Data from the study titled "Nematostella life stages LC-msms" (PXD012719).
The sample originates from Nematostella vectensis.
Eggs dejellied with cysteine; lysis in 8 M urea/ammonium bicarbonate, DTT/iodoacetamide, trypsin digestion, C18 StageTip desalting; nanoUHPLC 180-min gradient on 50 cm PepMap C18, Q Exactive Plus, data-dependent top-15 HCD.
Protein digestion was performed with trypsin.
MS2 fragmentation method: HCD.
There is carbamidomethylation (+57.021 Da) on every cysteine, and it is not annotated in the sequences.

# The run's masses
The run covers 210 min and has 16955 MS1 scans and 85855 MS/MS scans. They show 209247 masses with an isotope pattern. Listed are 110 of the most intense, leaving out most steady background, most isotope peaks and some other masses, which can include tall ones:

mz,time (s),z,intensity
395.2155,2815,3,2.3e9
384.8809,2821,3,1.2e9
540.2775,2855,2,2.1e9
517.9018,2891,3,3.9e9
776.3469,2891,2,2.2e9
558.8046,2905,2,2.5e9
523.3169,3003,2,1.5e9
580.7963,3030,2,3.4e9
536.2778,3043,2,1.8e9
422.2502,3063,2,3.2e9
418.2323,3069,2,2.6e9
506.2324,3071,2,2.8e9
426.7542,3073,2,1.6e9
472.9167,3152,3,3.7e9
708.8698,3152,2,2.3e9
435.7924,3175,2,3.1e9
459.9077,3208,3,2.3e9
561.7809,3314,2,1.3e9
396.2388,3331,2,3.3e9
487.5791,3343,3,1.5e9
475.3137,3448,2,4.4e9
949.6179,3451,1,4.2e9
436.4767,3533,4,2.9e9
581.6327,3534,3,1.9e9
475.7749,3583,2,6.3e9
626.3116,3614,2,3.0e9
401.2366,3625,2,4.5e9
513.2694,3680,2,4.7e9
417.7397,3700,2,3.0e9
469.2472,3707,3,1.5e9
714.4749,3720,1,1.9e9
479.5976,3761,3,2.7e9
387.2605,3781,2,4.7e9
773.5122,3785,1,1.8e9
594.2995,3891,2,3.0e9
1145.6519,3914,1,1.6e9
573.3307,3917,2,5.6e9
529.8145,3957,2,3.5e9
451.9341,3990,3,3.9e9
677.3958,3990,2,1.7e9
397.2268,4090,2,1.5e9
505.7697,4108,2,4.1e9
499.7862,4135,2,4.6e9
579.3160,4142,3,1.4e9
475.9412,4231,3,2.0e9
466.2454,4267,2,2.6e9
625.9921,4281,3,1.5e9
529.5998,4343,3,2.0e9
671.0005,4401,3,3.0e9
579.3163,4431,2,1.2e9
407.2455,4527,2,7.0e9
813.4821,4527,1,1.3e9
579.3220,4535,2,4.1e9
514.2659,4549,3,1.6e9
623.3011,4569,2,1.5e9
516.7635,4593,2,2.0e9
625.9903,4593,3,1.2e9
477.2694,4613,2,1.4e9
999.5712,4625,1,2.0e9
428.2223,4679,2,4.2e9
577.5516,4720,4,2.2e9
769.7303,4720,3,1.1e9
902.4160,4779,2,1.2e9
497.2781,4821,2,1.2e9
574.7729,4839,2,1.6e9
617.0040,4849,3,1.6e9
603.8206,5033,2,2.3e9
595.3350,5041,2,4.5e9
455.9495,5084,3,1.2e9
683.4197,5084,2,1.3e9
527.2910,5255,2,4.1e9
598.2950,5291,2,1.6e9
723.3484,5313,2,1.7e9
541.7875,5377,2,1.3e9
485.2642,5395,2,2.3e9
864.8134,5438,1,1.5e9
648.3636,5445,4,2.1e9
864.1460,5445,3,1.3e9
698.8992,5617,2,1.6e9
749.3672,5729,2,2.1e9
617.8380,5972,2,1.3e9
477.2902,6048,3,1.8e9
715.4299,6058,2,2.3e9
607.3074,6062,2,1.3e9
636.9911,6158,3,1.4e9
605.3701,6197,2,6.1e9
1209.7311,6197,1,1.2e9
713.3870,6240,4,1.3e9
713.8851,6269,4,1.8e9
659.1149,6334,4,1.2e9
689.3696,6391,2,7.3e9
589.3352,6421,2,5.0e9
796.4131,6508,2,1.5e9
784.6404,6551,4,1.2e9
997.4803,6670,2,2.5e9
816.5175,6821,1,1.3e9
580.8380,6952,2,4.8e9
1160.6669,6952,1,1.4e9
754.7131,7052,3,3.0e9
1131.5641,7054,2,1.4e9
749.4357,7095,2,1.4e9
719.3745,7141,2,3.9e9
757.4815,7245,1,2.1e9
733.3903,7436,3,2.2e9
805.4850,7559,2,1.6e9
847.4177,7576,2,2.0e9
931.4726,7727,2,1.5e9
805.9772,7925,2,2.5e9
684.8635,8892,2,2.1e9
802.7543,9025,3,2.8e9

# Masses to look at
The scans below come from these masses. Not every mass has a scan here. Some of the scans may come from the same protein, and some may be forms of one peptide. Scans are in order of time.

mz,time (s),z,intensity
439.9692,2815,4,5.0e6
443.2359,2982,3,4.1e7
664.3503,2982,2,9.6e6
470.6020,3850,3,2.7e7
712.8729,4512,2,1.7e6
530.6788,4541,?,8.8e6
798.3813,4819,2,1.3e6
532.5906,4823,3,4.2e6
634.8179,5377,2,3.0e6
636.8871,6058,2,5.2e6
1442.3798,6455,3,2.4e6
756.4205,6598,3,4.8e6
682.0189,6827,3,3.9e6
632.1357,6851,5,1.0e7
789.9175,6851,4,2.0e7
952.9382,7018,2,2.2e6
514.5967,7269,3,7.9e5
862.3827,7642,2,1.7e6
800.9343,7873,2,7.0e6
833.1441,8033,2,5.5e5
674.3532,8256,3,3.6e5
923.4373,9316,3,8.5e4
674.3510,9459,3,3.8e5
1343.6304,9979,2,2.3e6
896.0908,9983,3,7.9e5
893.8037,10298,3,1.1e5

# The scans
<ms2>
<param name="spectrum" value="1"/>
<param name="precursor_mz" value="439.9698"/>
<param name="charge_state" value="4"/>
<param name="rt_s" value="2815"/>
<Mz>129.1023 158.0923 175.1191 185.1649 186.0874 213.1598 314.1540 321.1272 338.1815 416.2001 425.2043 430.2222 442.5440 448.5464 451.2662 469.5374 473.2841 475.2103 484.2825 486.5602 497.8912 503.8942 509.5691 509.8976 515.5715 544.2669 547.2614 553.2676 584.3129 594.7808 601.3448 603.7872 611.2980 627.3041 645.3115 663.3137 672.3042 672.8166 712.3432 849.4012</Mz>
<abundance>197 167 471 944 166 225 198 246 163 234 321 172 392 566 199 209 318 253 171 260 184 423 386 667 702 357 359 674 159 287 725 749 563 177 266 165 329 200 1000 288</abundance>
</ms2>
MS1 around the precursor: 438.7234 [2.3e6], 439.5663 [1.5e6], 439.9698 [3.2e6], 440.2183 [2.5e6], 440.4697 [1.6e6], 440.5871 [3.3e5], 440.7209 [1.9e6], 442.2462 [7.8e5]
Match: VLSNHGQATHTCIYR (0.99)
Source protein: SUN domain-containing protein (NEMVEDRAFT_v1g108621, A7S8D4)
Interpreted peaks: 712.3432 y5, 185.1649 a2, 603.7872 y10 2+, 515.5715 y13 3+, 553.2676 y14 3+, 448.5464 y11 3+, 611.2980 y4, 175.1191 y1, 425.2043 y6 2+, 849.4012 y6, 594.7808 y10-H2O 2+, 486.5602 y12 3+, 416.2001 y6-H2O 2+, 213.1598 b2, 451.2662 y3, 158.0923 y1-NH3, 186.0874 internal GQ, 663.3137 y11-H2O 2+, 338.1815 y2

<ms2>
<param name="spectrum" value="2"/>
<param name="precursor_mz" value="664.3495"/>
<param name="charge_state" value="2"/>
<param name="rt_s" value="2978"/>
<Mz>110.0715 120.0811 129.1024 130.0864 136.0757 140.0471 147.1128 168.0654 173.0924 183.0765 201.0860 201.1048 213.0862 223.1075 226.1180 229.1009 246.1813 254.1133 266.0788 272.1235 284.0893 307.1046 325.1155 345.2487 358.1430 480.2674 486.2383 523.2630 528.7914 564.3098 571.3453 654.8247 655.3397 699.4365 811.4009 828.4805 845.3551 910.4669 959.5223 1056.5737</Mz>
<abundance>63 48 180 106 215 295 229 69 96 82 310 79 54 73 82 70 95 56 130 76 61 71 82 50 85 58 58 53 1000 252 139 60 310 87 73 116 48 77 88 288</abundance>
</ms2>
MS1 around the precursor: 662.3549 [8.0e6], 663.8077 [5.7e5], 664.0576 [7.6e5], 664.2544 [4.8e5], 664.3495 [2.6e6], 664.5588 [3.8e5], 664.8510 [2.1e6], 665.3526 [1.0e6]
Match: EAAPMEKPEVVK (0.99)
Source protein: 40S ribosomal protein S15 (NEMVEDRAFT_v1g181408, A7RS93)
Interpreted peaks: 528.7914 y9 2+, 201.0860 b2, 655.3397 p-H2O 2+, 1056.5737 y9, 564.3098 y10 2+, 147.1128 y1, 129.1024 y1-H2O, 571.3453 y5, 828.4805 y7, 130.0864 y1-NH3, 173.0924 a2, 246.1813 y2, 959.5223 y8, 699.4365 y6, 358.1430 internal PME, 183.0765 b2-H2O, 201.1048 internal PM-CO, 272.1235 b3, 229.1009 internal PM, 480.2674 y8 2+, 486.2383 internal PMEK, 254.1133 b3-H2O, 345.2487 y3

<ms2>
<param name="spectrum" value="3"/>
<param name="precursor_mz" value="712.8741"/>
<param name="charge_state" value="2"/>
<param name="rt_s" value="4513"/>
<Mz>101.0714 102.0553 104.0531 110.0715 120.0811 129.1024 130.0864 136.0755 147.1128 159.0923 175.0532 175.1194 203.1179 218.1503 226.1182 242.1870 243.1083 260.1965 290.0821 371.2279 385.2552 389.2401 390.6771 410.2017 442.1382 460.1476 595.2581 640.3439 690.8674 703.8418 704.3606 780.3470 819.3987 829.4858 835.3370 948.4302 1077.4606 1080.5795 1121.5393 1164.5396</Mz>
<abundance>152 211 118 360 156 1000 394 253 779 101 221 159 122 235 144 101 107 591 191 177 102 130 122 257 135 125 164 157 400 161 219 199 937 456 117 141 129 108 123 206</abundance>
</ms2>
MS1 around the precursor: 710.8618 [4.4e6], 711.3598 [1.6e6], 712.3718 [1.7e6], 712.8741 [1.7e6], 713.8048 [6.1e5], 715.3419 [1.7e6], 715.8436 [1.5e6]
Match: no peptide assigned

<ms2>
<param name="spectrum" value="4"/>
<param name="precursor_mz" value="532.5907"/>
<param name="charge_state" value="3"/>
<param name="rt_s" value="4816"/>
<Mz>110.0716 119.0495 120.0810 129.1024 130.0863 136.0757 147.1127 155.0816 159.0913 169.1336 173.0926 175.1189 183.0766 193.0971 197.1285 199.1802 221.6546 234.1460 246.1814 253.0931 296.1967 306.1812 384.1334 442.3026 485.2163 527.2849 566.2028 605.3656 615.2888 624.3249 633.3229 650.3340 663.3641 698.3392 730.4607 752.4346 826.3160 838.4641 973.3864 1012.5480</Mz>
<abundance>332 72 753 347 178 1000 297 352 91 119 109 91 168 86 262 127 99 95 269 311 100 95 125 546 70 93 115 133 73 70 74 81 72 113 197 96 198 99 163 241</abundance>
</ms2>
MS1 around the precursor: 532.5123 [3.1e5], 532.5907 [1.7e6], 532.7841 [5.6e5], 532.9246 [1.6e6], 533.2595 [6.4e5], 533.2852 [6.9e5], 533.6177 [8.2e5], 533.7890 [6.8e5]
Match: EAMDHPYFYPVVK (0.99)
Source protein: non-specific serine/threonine protein kinase (NEMVEDRAFT_v1g166091, A7S3V6)
Interpreted peaks: 136.0757 imm(Y), 120.0810 imm(F), 442.3026 y4, 129.1024 y1-H2O, 110.0716 imm(H), 253.0931 internal DH, 147.1127 y1, 246.1814 y2, 197.1285 internal PV, 1012.5480 y8, 826.3160 b7-H2O, 130.0863 y1-NH3, 183.0766 b2-H2O, 973.3864 b8-H2O, 605.3656 y5, 384.1334 internal MDH, 169.1336 internal PV-CO, 566.2028 b5-H2O, 698.3392 y11 2+, 173.0926 a2, 296.1967 internal PVV, 221.6546 y4 2+, 752.4346 y6

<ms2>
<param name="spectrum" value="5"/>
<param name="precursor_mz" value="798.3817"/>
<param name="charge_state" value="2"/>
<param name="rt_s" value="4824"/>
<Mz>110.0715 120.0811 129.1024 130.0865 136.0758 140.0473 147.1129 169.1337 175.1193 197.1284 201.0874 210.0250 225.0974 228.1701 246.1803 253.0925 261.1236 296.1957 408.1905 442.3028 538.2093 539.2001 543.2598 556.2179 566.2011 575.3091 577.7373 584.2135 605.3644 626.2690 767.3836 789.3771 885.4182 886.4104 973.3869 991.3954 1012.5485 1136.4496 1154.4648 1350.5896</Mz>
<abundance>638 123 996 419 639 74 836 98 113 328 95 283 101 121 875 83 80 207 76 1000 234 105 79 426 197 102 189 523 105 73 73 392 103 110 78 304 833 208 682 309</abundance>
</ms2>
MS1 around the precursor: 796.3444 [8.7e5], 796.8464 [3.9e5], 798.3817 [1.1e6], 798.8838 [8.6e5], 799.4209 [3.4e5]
The same neutral mass as scan 4, at another charge and at about the same time. Shared peaks include that scan's y1, y2, y4, y5 and y8.
Match: EAMDHPYFYPVVK (0.99)
Source protein: non-specific serine/threonine protein kinase (NEMVEDRAFT_v1g166091, A7S3V6)
Interpreted peaks: 442.3028 y4, 129.1024 y1-H2O, 246.1803 y2, 147.1129 y1, 1012.5485 y8, 1154.4648 b9, 136.0758 imm(Y), 110.0715 imm(H), 584.2135 b5, 556.2179 a5, 130.0865 y1-NH3, 789.3771 p-H2O 2+, 197.1284 internal PV, 1350.5896 b11, 991.3954 b8, 1136.4496 b9-H2O, 296.1957 internal PVV, 566.2011 b5-H2O, 577.7373 b9 2+, 120.0811 imm(F), 228.1701 y2-H2O, 605.3644 y5, 575.3091 y9 2+, 225.0974 internal DH-CO, 169.1337 internal PV-CO, 201.0874 b2, 253.0925 internal DH, 261.1236 internal PY, 973.3869 b8-H2O, 408.1905 internal PYF, 626.2690 b10 2+

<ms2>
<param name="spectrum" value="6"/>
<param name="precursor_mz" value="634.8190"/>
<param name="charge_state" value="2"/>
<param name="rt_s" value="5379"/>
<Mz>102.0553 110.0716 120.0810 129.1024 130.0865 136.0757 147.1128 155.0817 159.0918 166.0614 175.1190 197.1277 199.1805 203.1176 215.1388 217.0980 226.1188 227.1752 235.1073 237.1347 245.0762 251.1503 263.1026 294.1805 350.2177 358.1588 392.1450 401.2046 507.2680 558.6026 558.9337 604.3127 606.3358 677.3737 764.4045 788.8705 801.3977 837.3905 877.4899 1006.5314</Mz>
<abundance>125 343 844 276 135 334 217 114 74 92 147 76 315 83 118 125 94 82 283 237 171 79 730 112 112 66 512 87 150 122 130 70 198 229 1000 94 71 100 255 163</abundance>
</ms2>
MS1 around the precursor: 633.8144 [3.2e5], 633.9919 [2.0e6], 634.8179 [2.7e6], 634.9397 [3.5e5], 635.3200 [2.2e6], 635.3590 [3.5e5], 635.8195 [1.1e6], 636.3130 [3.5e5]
Match: FDEISAVNFAR (0.99)
Source protein: FACT complex subunit SSRP1 (NEMVEDRAFT_v1g110962, A7SAG6)
Interpreted peaks: 764.4045 y7, 120.0810 imm(F), 263.1026 b2, 392.1450 b3, 235.1073 a2, 877.4899 y8, 677.3737 y6, 606.3358 y5, 245.0762 internal DE, 1006.5314 y9, 507.2680 y4, 175.1190 y1, 102.0553 imm(E), 401.2046 internal EISA, 358.1588 internal DEI

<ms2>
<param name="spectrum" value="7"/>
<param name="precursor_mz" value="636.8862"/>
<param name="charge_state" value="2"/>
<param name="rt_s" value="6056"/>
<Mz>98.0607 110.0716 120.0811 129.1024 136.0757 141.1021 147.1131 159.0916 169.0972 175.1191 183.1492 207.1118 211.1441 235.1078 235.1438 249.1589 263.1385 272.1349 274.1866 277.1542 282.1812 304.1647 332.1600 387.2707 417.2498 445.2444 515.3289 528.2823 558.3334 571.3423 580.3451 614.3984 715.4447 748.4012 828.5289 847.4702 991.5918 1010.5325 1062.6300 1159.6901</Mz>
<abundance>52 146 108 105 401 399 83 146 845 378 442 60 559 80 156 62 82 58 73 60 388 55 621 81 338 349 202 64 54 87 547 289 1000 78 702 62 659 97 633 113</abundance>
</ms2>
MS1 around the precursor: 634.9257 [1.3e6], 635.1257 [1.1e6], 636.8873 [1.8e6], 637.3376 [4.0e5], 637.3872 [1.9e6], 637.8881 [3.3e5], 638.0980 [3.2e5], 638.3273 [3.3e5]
Match: LPAYLTVQLVR (0.99)
Source protein: Ubiquitin carboxyl-terminal hydrolase (NEMVEDRAFT_v1g189407, A7SFZ8)
Interpreted peaks: 715.4447 y6, 169.0972 internal PA, 828.5289 y7, 991.5918 y8, 1062.6300 y9, 332.1600 internal PAY, 211.1441 b2, 580.3451 y10 2+, 183.1492 a2, 136.0757 imm(Y), 141.1021 internal PA-CO, 282.1812 b3, 175.1191 y1, 445.2444 b4, 417.2498 a4, 614.3984 y5, 515.3289 y4, 1159.6901 y10, 571.3423 y10-H2O 2+, 387.2707 y3, 235.1078 internal AY, 274.1866 y2, 249.1589 internal YL-CO, 207.1118 internal AY-CO, 277.1542 internal YL, 558.3334 b5

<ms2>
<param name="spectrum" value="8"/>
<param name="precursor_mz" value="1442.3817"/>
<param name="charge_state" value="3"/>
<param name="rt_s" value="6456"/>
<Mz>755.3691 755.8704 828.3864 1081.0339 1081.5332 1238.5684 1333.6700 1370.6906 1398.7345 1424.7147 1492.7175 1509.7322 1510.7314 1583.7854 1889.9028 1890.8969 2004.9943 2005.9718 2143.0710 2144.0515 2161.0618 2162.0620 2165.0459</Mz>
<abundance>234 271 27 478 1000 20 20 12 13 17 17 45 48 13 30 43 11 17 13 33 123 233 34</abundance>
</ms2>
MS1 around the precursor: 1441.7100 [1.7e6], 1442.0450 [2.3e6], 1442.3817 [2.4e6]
Match: no peptide assigned

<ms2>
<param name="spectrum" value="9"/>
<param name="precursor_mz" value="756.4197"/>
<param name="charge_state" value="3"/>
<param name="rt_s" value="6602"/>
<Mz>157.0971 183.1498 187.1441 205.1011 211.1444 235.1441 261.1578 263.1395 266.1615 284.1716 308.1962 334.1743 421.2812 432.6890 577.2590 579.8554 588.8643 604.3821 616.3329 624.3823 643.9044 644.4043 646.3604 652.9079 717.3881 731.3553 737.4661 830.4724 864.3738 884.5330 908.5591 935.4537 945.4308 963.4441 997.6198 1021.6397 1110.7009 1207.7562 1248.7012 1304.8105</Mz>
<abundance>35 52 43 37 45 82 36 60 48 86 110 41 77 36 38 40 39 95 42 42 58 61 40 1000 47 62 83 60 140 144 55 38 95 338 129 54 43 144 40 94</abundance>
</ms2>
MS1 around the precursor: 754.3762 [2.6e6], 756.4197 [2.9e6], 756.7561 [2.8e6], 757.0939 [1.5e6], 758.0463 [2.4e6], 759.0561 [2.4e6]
Match: TMDKTSEAVPPIIFLQVLHK (0.99)
Source protein: Ubiquitin carboxyl-terminal hydrolase (NEMVEDRAFT_v1g189407, A7SFZ8)
Interpreted peaks: 652.9079 y11 2+, 963.4441 b9, 884.5330 y7, 1207.7562 y10, 864.3738 b8, 997.6198 y8, 308.1962 internal PPI, 604.3821 y10 2+, 945.4308 b9-H2O, 1304.8105 y11, 284.1716 y2, 737.4661 y6, 421.2812 internal PPII, 183.1498 internal PI-CO, 266.1615 y2-H2O, 211.1444 internal PI, 1110.7009 y9, 624.3823 y5, 935.4537 a9, 577.2590 b5, 205.1011 a2, 261.1578 internal IF, 432.6890 b8 2+

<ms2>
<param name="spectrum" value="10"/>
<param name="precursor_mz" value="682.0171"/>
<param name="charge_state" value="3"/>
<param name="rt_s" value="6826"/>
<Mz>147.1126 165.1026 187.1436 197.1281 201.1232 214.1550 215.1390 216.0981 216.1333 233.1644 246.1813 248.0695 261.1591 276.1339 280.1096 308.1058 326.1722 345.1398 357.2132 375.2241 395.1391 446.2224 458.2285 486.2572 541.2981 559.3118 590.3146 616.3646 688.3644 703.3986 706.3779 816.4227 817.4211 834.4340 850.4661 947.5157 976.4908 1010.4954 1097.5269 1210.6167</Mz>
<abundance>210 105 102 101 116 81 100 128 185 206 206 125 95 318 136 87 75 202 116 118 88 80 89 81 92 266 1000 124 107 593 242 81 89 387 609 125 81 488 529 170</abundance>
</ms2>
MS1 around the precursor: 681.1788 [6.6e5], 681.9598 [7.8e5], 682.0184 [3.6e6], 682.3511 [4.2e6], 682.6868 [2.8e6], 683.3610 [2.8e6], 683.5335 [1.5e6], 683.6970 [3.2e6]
Match: SKETLFQLSCFISQEVK (0.99)
Source protein: Ubiquitin carboxyl-terminal hydrolase (NEMVEDRAFT_v1g189407, A7SFZ8)
Interpreted peaks: 590.3146 y5, 850.4661 y7, 703.3986 y6, 1097.5269 y9, 1010.4954 y8, 834.4340 b7, 276.1339 internal FQ, 559.3118 b5, 706.3779 b6, 147.1126 y1, 233.1644 internal LF-CO, 246.1813 y2, 345.1398 internal SQE, 216.1333 b2, 1210.6167 y10, 280.1096 internal CF-CO, 216.0981 internal SQ, 248.0695 internal SC, 947.5157 b8, 375.2241 y3, 201.1232 internal LS, 357.2132 y3-H2O, 688.3644 b6-H2O, 187.1436 internal TL-CO, 197.1281 internal TL-H2O, 215.1390 internal TL, 261.1591 internal LF, 541.2981 b5-H2O, 395.1391 internal SCF, 308.1058 internal CF, 486.2572 y4-NH3, 816.4227 b7-H2O, 446.2224 b4

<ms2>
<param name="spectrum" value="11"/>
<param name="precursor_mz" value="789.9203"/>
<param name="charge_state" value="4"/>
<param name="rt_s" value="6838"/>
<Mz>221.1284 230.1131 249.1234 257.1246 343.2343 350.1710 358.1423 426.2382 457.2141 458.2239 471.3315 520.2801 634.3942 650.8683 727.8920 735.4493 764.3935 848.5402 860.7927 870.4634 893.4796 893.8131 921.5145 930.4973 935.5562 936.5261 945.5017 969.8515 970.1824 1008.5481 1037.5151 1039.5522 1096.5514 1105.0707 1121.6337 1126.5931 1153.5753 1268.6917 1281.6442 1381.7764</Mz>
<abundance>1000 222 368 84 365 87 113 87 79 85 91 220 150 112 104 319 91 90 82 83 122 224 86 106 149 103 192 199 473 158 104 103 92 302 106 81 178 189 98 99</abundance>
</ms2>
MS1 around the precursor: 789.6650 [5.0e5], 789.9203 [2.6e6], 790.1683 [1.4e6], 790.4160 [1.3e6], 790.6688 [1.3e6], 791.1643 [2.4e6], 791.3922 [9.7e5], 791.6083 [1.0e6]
Match: TFTQVEIKPEMIGHYLGEFSITYKPVK selected as M+1 (0.99)
Source protein: 40S ribosomal protein S15 (NEMVEDRAFT_v1g181408, A7RS93)
Interpreted peaks: 221.1284 a2, 970.1824 y25 3+ 13C, 249.1234 b2, 343.2343 y3, 735.4493 y6, 1105.0707 y19 2+, 893.8131 y23 3+ 13C, 230.1131 internal TQ, 969.8515 y25 3+, 1268.6917 y11, 634.3942 y5, 935.5562 y8, 893.4796 y23 3+, 358.1423 internal PEM, 930.4973 b8-NH3, 1037.5151 b18 2+, 1381.7764 y12, 1096.5514 y19-NH3 2+, 471.3315 y4, 350.1710 b3, 458.2239 internal TQVE

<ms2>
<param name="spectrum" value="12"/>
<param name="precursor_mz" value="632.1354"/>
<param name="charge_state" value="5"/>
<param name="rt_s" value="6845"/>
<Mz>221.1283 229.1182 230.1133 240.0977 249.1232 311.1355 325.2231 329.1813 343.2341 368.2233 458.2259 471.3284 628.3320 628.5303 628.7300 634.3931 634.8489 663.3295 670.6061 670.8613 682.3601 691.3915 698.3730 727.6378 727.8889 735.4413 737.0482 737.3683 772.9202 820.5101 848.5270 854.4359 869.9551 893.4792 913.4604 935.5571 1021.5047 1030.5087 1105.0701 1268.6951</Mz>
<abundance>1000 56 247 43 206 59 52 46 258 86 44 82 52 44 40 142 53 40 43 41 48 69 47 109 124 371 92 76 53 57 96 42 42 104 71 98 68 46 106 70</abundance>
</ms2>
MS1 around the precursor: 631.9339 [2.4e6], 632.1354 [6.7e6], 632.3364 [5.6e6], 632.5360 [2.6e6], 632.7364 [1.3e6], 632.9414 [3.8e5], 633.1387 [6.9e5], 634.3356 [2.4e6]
Match: TFTQVEIKPEMIGHYLGEFSITYKPVK selected as M+1 (0.98)
Source protein: 40S ribosomal protein S15 (NEMVEDRAFT_v1g181408, A7RS93)
Interpreted peaks: 221.1283 a2, 735.4413 y6, 343.2341 y3, 230.1133 internal TQ, 249.1232 b2, 634.3931 y5, 1105.0701 y19 2+, 893.4792 y23 3+, 935.5571 y8, 848.5270 y7, 737.0482 y19 3+, 368.2233 y6 2+, 471.3284 y4, 1268.6951 y11, 691.3915 y12 2+, 229.1182 internal VE, 772.9202 y13 2+, 634.8489 y11 2+, 628.3320 p-H2O 5+, 325.2231 y3-H2O, 329.1813 internal TQV, 458.2259 internal TQVE, 628.5303 p-NH3 5+, 869.9551 y15 2+, 628.7300 p-NH3 5+ 13C

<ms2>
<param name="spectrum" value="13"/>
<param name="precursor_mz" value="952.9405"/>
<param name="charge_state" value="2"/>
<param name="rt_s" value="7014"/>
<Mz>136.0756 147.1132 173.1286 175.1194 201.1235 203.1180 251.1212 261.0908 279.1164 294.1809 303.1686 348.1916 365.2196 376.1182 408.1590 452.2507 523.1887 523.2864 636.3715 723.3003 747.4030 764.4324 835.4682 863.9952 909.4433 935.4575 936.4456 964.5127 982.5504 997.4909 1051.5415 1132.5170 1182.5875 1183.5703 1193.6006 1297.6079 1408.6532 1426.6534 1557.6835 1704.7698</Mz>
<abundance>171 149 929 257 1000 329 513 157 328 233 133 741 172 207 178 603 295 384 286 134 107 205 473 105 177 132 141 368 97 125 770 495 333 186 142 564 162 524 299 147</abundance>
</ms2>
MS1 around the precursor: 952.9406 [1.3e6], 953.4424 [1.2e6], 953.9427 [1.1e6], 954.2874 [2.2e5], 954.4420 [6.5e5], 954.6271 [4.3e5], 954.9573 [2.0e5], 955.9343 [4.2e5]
Match: TVFMEDMSEAQLASAFK (0.99)
Source protein: Ubiquitin carboxyl-terminal hydrolase (NEMVEDRAFT_v1g189407, A7SFZ8)
Interpreted peaks: 201.1235 b2, 173.1286 a2, 1051.5415 y10, 348.1916 b3, 452.2507 y4, 1297.6079 y12, 1426.6534 y13, 251.1212 internal FM-CO, 835.4682 y8, 523.2864 y5, 964.5127 y9, 1182.5875 y11, 279.1164 internal FM, 1557.6835 y14, 523.1887 internal FMED, 636.3715 y6, 294.1809 y2, 376.1182 internal MED, 764.4324 y7, 408.1590 internal FME, 365.2196 y3, 1408.6532 y13-H2O, 261.0908 internal ME, 147.1132 y1, 1704.7698 y15, 723.3003 b6, 747.4030 y7-NH3

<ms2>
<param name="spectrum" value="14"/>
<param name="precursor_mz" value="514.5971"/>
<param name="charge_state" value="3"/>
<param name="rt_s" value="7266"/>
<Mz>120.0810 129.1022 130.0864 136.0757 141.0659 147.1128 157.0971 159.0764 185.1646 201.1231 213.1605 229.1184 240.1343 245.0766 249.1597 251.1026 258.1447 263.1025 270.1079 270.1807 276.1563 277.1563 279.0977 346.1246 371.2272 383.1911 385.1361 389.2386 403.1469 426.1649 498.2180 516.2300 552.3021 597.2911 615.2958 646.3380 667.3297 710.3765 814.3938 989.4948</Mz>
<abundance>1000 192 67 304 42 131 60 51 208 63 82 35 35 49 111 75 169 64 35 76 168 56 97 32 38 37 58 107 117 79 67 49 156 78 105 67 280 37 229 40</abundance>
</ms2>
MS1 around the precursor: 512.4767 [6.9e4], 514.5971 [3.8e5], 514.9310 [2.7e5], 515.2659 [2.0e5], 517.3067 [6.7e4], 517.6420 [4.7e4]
Match: VLGTEDLFDYIEK (0.99)
Source protein: non-specific serine/threonine protein kinase (NEMVEDRAFT_v1g166091, A7S3V6)
Interpreted peaks: 120.0810 imm(F), 136.0757 imm(Y), 667.3297 y5, 814.3938 y6, 185.1646 a2, 129.1022 y1-H2O, 258.1447 y2-H2O, 276.1563 y2, 552.3021 y4, 147.1128 y1, 403.1469 internal GTED, 249.1597 internal YI-CO, 389.2386 y3, 615.2958 b6, 279.0977 internal DY, 213.1605 b2, 426.1649 internal FDY, 597.2911 b6-H2O, 270.1807 b3, 251.1026 internal DY-CO, 130.0864 y1-NH3, 263.1025 internal FD, 201.1231 internal DL-CO, 277.1563 internal YI, 159.0764 internal GT, 245.0766 internal ED, 141.0659 internal GT-H2O, 371.2272 b4, 710.3765 b7-H2O, 229.1184 internal DL, 346.1246 internal TED

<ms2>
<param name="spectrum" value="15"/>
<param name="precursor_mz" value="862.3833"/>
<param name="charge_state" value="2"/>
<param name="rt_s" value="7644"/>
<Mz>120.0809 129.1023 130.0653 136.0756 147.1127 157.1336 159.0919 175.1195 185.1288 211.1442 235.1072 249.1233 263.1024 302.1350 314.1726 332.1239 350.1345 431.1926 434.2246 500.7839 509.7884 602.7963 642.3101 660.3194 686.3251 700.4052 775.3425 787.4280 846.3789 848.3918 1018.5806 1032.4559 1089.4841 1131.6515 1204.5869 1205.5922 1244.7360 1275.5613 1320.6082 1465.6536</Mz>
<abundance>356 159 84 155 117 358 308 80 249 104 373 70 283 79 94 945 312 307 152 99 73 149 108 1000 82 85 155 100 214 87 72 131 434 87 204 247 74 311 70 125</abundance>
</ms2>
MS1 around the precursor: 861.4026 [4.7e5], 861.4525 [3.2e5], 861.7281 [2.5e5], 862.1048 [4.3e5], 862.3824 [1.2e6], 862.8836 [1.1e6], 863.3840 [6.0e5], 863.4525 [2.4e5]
Match: DFSVWGWADPEGTEK (0.99)
Source protein: SUN domain-containing protein (NEMVEDRAFT_v1g108621, A7S8D4)
Interpreted peaks: 660.3194 y6, 332.1239 b3-H2O, 1089.4841 y10, 235.1072 a2, 120.0809 imm(F), 350.1345 b3, 1275.5613 y11, 159.0919 imm(W), 431.1926 b4-H2O, 263.1024 b2, 846.3789 y8, 129.1023 y1-H2O, 775.3425 y7, 434.2246 y4, 1032.4559 y9, 147.1127 y1, 642.3101 y6-H2O

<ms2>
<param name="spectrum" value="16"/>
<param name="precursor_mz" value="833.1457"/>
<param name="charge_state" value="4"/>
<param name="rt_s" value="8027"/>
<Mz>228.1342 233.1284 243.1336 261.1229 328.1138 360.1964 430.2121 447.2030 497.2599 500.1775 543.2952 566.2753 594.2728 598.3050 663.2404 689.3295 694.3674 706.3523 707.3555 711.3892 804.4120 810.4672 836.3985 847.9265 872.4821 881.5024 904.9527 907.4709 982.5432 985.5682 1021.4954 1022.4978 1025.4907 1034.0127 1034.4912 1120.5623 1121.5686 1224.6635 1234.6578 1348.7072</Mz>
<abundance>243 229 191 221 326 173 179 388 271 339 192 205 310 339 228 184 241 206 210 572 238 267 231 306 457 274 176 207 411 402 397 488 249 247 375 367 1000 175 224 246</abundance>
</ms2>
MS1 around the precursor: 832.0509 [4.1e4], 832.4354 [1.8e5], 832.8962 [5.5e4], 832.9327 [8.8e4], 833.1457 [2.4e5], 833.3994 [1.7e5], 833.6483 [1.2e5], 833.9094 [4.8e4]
Match: LEPYWFPDDVGSNNSGYYELTAVLTHQGR selected as M+1 (0.80); or LEPYWFPDDVGSN[+0.9840]NSGYYELTAVLTHQGR (0.15)
Deamidation and a 13C precursor both add about 1 Da.
Source protein: Ubiquitin carboxyl-terminal hydrolase (NEMVEDRAFT_v1g189407, A7SFZ8)
Interpreted peaks (first sequence): 711.3892 y6, 982.5432 y9, 447.2030 internal PYW, 598.3050 y5, 328.1138 internal PDD, 594.2728 internal PYWF, 847.9265 y15 2+, 881.5024 y8, 497.2599 y4, 810.4672 y7, 1025.4907 y19-NH3 2+, 1034.0127 y19 2+, 694.3674 y12 2+, 804.4120 y14 2+, 836.3985 b6, 243.1336 b2, 689.3295 b5, 904.9527 y16 2+, 1224.6635 y11, 360.1964 y3

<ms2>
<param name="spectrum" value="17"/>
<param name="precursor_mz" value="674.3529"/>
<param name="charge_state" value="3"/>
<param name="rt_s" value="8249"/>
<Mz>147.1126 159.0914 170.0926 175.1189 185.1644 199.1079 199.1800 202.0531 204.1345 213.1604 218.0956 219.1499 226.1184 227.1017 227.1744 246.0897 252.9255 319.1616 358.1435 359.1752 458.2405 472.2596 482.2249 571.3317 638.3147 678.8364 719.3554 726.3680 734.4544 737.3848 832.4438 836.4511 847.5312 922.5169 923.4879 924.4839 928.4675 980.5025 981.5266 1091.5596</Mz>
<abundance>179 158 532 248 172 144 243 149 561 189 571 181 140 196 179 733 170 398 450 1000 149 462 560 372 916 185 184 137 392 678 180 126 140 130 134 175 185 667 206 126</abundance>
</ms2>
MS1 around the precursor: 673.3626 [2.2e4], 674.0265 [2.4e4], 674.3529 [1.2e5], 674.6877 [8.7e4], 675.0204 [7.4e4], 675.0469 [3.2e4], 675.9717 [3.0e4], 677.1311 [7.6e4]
Match: NMIIVPEMIGSVVGVYN[+0.9840]GK (0.99)
Source protein: 40S ribosomal protein S15 (NEMVEDRAFT_v1g181408, A7RS93)
Interpreted peaks: 359.1752 b3, 638.3147 y6, 246.0897 b2, 737.3848 y7, 980.5025 y10, 218.0956 a2, 204.1345 y2, 482.2249 y4, 472.2596 b4, 358.1435 internal PEM, 319.1616 y3, 571.3317 b5, 199.1800 internal II-CO, 227.1017 internal PE, 213.1604 internal IV, 928.4675 b8, 227.1744 internal II, 147.1126 y1, 185.1644 internal IV-CO, 199.1079 internal PE-CO, 923.4879 y9, 836.4511 y8

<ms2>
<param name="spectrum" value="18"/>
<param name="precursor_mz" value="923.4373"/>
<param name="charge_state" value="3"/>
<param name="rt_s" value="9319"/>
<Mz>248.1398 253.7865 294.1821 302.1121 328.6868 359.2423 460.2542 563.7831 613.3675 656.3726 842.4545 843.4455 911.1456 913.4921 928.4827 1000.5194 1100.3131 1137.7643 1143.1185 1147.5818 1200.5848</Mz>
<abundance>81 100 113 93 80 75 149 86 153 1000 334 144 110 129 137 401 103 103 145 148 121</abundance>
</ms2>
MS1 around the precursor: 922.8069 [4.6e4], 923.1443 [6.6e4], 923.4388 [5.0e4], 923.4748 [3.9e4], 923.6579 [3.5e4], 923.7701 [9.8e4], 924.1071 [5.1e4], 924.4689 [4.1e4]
Match: QFPSLVNCCTIDWFSAWPAEALR (0.90)
Source protein: Dynein heavy chain (NEMVEDRAFT_v1g229146, A7S0Y2)
Interpreted peaks: 656.3726 y6, 1000.5194 y9, 842.4545 y7, 1147.5818 y10, 913.4921 y8, 302.1121 internal DW, 248.1398 a2, 328.6868 y6 2+, 359.2423 y3

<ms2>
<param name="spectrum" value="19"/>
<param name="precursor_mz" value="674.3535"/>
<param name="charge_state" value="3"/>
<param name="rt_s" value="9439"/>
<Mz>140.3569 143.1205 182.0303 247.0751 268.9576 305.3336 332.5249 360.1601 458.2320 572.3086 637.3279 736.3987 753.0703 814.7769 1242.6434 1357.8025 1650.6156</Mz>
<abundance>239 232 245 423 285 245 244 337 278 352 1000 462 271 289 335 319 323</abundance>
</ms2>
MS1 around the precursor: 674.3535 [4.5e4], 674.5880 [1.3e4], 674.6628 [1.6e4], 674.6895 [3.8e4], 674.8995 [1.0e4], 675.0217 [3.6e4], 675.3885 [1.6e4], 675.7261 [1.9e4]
Match: N[+0.9840]MIIVPEMIGSVVGVYNGK (0.90)
Source protein: 40S ribosomal protein S15 (NEMVEDRAFT_v1g181408, A7RS93)
Interpreted peaks: 637.3279 y6, 736.3987 y7, 247.0751 b2, 572.3086 b5, 360.1601 b3

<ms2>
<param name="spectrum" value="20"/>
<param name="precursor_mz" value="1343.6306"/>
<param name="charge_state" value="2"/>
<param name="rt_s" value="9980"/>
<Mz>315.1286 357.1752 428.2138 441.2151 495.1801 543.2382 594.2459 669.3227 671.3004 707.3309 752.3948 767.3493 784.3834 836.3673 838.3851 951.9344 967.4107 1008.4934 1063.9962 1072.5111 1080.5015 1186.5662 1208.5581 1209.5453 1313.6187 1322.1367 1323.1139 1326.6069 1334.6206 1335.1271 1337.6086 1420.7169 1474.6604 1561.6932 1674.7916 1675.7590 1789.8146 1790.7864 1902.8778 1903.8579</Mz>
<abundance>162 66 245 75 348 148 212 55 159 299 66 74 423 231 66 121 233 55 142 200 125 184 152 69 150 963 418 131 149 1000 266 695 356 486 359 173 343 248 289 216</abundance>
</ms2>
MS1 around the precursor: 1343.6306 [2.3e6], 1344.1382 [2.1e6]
Match: [+43.0058]-GVDLDQLLDLSHEQLMELVCCR (0.75)
Source protein: 40S ribosomal protein S15 (NEMVEDRAFT_v1g181408, A7RS93), if the peptide is right
Interpreted peaks: 1335.1271 p-NH3 2+, 1561.6932 y12, 784.3834 b7, 1674.7916 y13, 1474.6604 y11, 495.1801 y3, 1789.8146 y14, 707.3309 y5, 1902.8778 y15, 1337.6086 y10, 428.2138 b4, 967.4107 y7, 836.3673 y6, 594.2459 y4, 1072.5111 y17 2+, 1186.5662 y19 2+, 315.1286 b3, 671.3004 b6, 1208.5581 y9, 1334.6206 p-H2O 2+, 543.2382 b5, 1063.9962 y17-NH3 2+, 1080.5015 y8, 951.9344 y15 2+, 767.3493 b7-NH3, 357.1752 internal LDQ, 1008.4934 y16 2+

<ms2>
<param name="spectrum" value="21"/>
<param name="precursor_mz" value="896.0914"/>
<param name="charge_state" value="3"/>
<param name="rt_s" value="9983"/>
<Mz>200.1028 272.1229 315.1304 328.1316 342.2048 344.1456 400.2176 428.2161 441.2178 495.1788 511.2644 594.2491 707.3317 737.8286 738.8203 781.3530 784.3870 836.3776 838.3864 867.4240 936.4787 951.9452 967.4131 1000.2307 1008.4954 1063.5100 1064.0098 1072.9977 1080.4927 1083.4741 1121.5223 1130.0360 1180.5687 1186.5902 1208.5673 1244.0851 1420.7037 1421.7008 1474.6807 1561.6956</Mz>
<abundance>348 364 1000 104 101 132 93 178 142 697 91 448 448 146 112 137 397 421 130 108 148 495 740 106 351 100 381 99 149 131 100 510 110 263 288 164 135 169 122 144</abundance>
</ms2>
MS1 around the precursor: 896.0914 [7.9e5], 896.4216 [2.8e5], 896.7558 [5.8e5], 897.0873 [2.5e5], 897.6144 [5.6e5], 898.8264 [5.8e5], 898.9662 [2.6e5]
Match: [+43.0058]-GVDLDQLLDLSHEQLMELVCCR (0.85)
Source protein: 40S ribosomal protein S15 (NEMVEDRAFT_v1g181408, A7RS93)
Interpreted peaks: 315.1304 b3, 967.4131 y7, 495.1788 y3, 1130.0360 y18 2+, 951.9452 y15 2+, 707.3317 y5, 594.2491 y4, 836.3776 y6, 784.3870 b7, 1064.0098 y17-NH3 2+, 1008.4954 y16 2+, 200.1028 b2, 1208.5673 y9, 1186.5902 y19 2+, 428.2161 b4, 1244.0851 y20 2+, 1080.4927 y8, 737.8286 y11 2+, 1561.6956 y12, 781.3530 y12 2+, 344.1456 internal DLD, 1474.6807 y11, 342.2048 internal LLD, 1063.5100 y17-H2O 2+, 1121.5223 y18-NH3 2+, 400.2176 a4

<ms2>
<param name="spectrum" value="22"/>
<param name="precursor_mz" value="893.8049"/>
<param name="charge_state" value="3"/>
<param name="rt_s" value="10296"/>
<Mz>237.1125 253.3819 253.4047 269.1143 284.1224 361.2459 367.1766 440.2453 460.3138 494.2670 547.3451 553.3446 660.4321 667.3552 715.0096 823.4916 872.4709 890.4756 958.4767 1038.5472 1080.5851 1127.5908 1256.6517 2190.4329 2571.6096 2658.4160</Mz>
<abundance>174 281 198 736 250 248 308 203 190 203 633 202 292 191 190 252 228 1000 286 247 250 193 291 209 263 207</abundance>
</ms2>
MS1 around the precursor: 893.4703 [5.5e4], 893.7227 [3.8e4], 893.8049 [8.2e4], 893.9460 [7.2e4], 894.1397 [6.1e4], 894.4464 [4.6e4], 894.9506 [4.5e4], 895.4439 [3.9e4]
Match: none found

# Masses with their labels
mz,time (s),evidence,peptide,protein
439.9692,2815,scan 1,VLSNHGQATHTCIYR,SUN domain-containing protein (A7S8D4)
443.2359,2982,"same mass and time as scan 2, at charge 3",EAAPMEKPEVVK,40S ribosomal protein S15 (A7RS93)
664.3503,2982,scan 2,EAAPMEKPEVVK,40S ribosomal protein S15 (A7RS93)
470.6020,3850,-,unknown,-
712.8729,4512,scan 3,unknown,-
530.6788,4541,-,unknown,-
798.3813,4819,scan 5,EAMDHPYFYPVVK,non-specific serine/threonine protein kinase (A7S3V6)
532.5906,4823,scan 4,EAMDHPYFYPVVK,non-specific serine/threonine protein kinase (A7S3V6)
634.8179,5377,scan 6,FDEISAVNFAR,FACT complex subunit SSRP1 (A7SAG6)
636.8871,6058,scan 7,LPAYLTVQLVR,Ubiquitin carboxyl-terminal hydrolase (A7SFZ8)
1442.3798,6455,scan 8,unknown,-
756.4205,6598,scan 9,TMDKTSEAVPPIIFLQVLHK,Ubiquitin carboxyl-terminal hydrolase (A7SFZ8)
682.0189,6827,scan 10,SKETLFQLSCFISQEVK,Ubiquitin carboxyl-terminal hydrolase (A7SFZ8)
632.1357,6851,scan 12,TFTQVEIKPEMIGHYLGEFSITYKPVK selected as M+1,40S ribosomal protein S15 (A7RS93)
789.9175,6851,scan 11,TFTQVEIKPEMIGHYLGEFSITYKPVK selected as M+1,40S ribosomal protein S15 (A7RS93)
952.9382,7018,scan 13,TVFMEDMSEAQLASAFK,Ubiquitin carboxyl-terminal hydrolase (A7SFZ8)
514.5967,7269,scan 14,VLGTEDLFDYIEK,non-specific serine/threonine protein kinase (A7S3V6)
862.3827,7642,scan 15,DFSVWGWADPEGTEK,SUN domain-containing protein (A7S8D4)
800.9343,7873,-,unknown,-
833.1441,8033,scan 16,LEPYWFPDDVGSNNSGYYELTAVLTHQGR selected as M+1 (uncertain),Ubiquitin carboxyl-terminal hydrolase (A7SFZ8)
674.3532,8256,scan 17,NMIIVPEMIGSVVGVYN[+0.9840]GK,40S ribosomal protein S15 (A7RS93)
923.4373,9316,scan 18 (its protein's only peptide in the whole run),QFPSLVNCCTIDWFSAWPAEALR,Dynein heavy chain (A7S0Y2) (rests on one peptide)
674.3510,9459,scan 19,N[+0.9840]MIIVPEMIGSVVGVYNGK,40S ribosomal protein S15 (A7RS93)
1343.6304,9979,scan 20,[+43.0058]-GVDLDQLLDLSHEQLMELVCCR (uncertain),"40S ribosomal protein S15 (A7RS93), if the peptide is right"
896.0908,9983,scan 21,[+43.0058]-GVDLDQLLDLSHEQLMELVCCR,40S ribosomal protein S15 (A7RS93)
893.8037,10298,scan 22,unknown,-

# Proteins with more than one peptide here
- Scans 1 and 15: 2 peptides of SUN domain-containing protein (NEMVEDRAFT_v1g108621, A7S8D4). These scans cover residues 124-138 and 174-188 of its 201 residues.
- Scans 2, 11, 12, 17, 19 and 21: 4 peptides of 40S ribosomal protein S15 (NEMVEDRAFT_v1g181408, A7RS93). These scans cover residues 23-44, 70-81 and 86-131 of its 149 residues. Scan 20 may belong here too.
- Scans 4, 5 and 14: 2 peptides of non-specific serine/threonine protein kinase (NEMVEDRAFT_v1g166091, A7S3V6). These scans cover residues 249-261 and 318-330 of its 371 residues.
- Scans 7, 9, 10, 13 and 16: 5 peptides of Ubiquitin carboxyl-terminal hydrolase (NEMVEDRAFT_v1g189407, A7SFZ8). These scans cover residues 86-102, 162-181, 261-277, 313-323 and 392-420 of its 474 residues.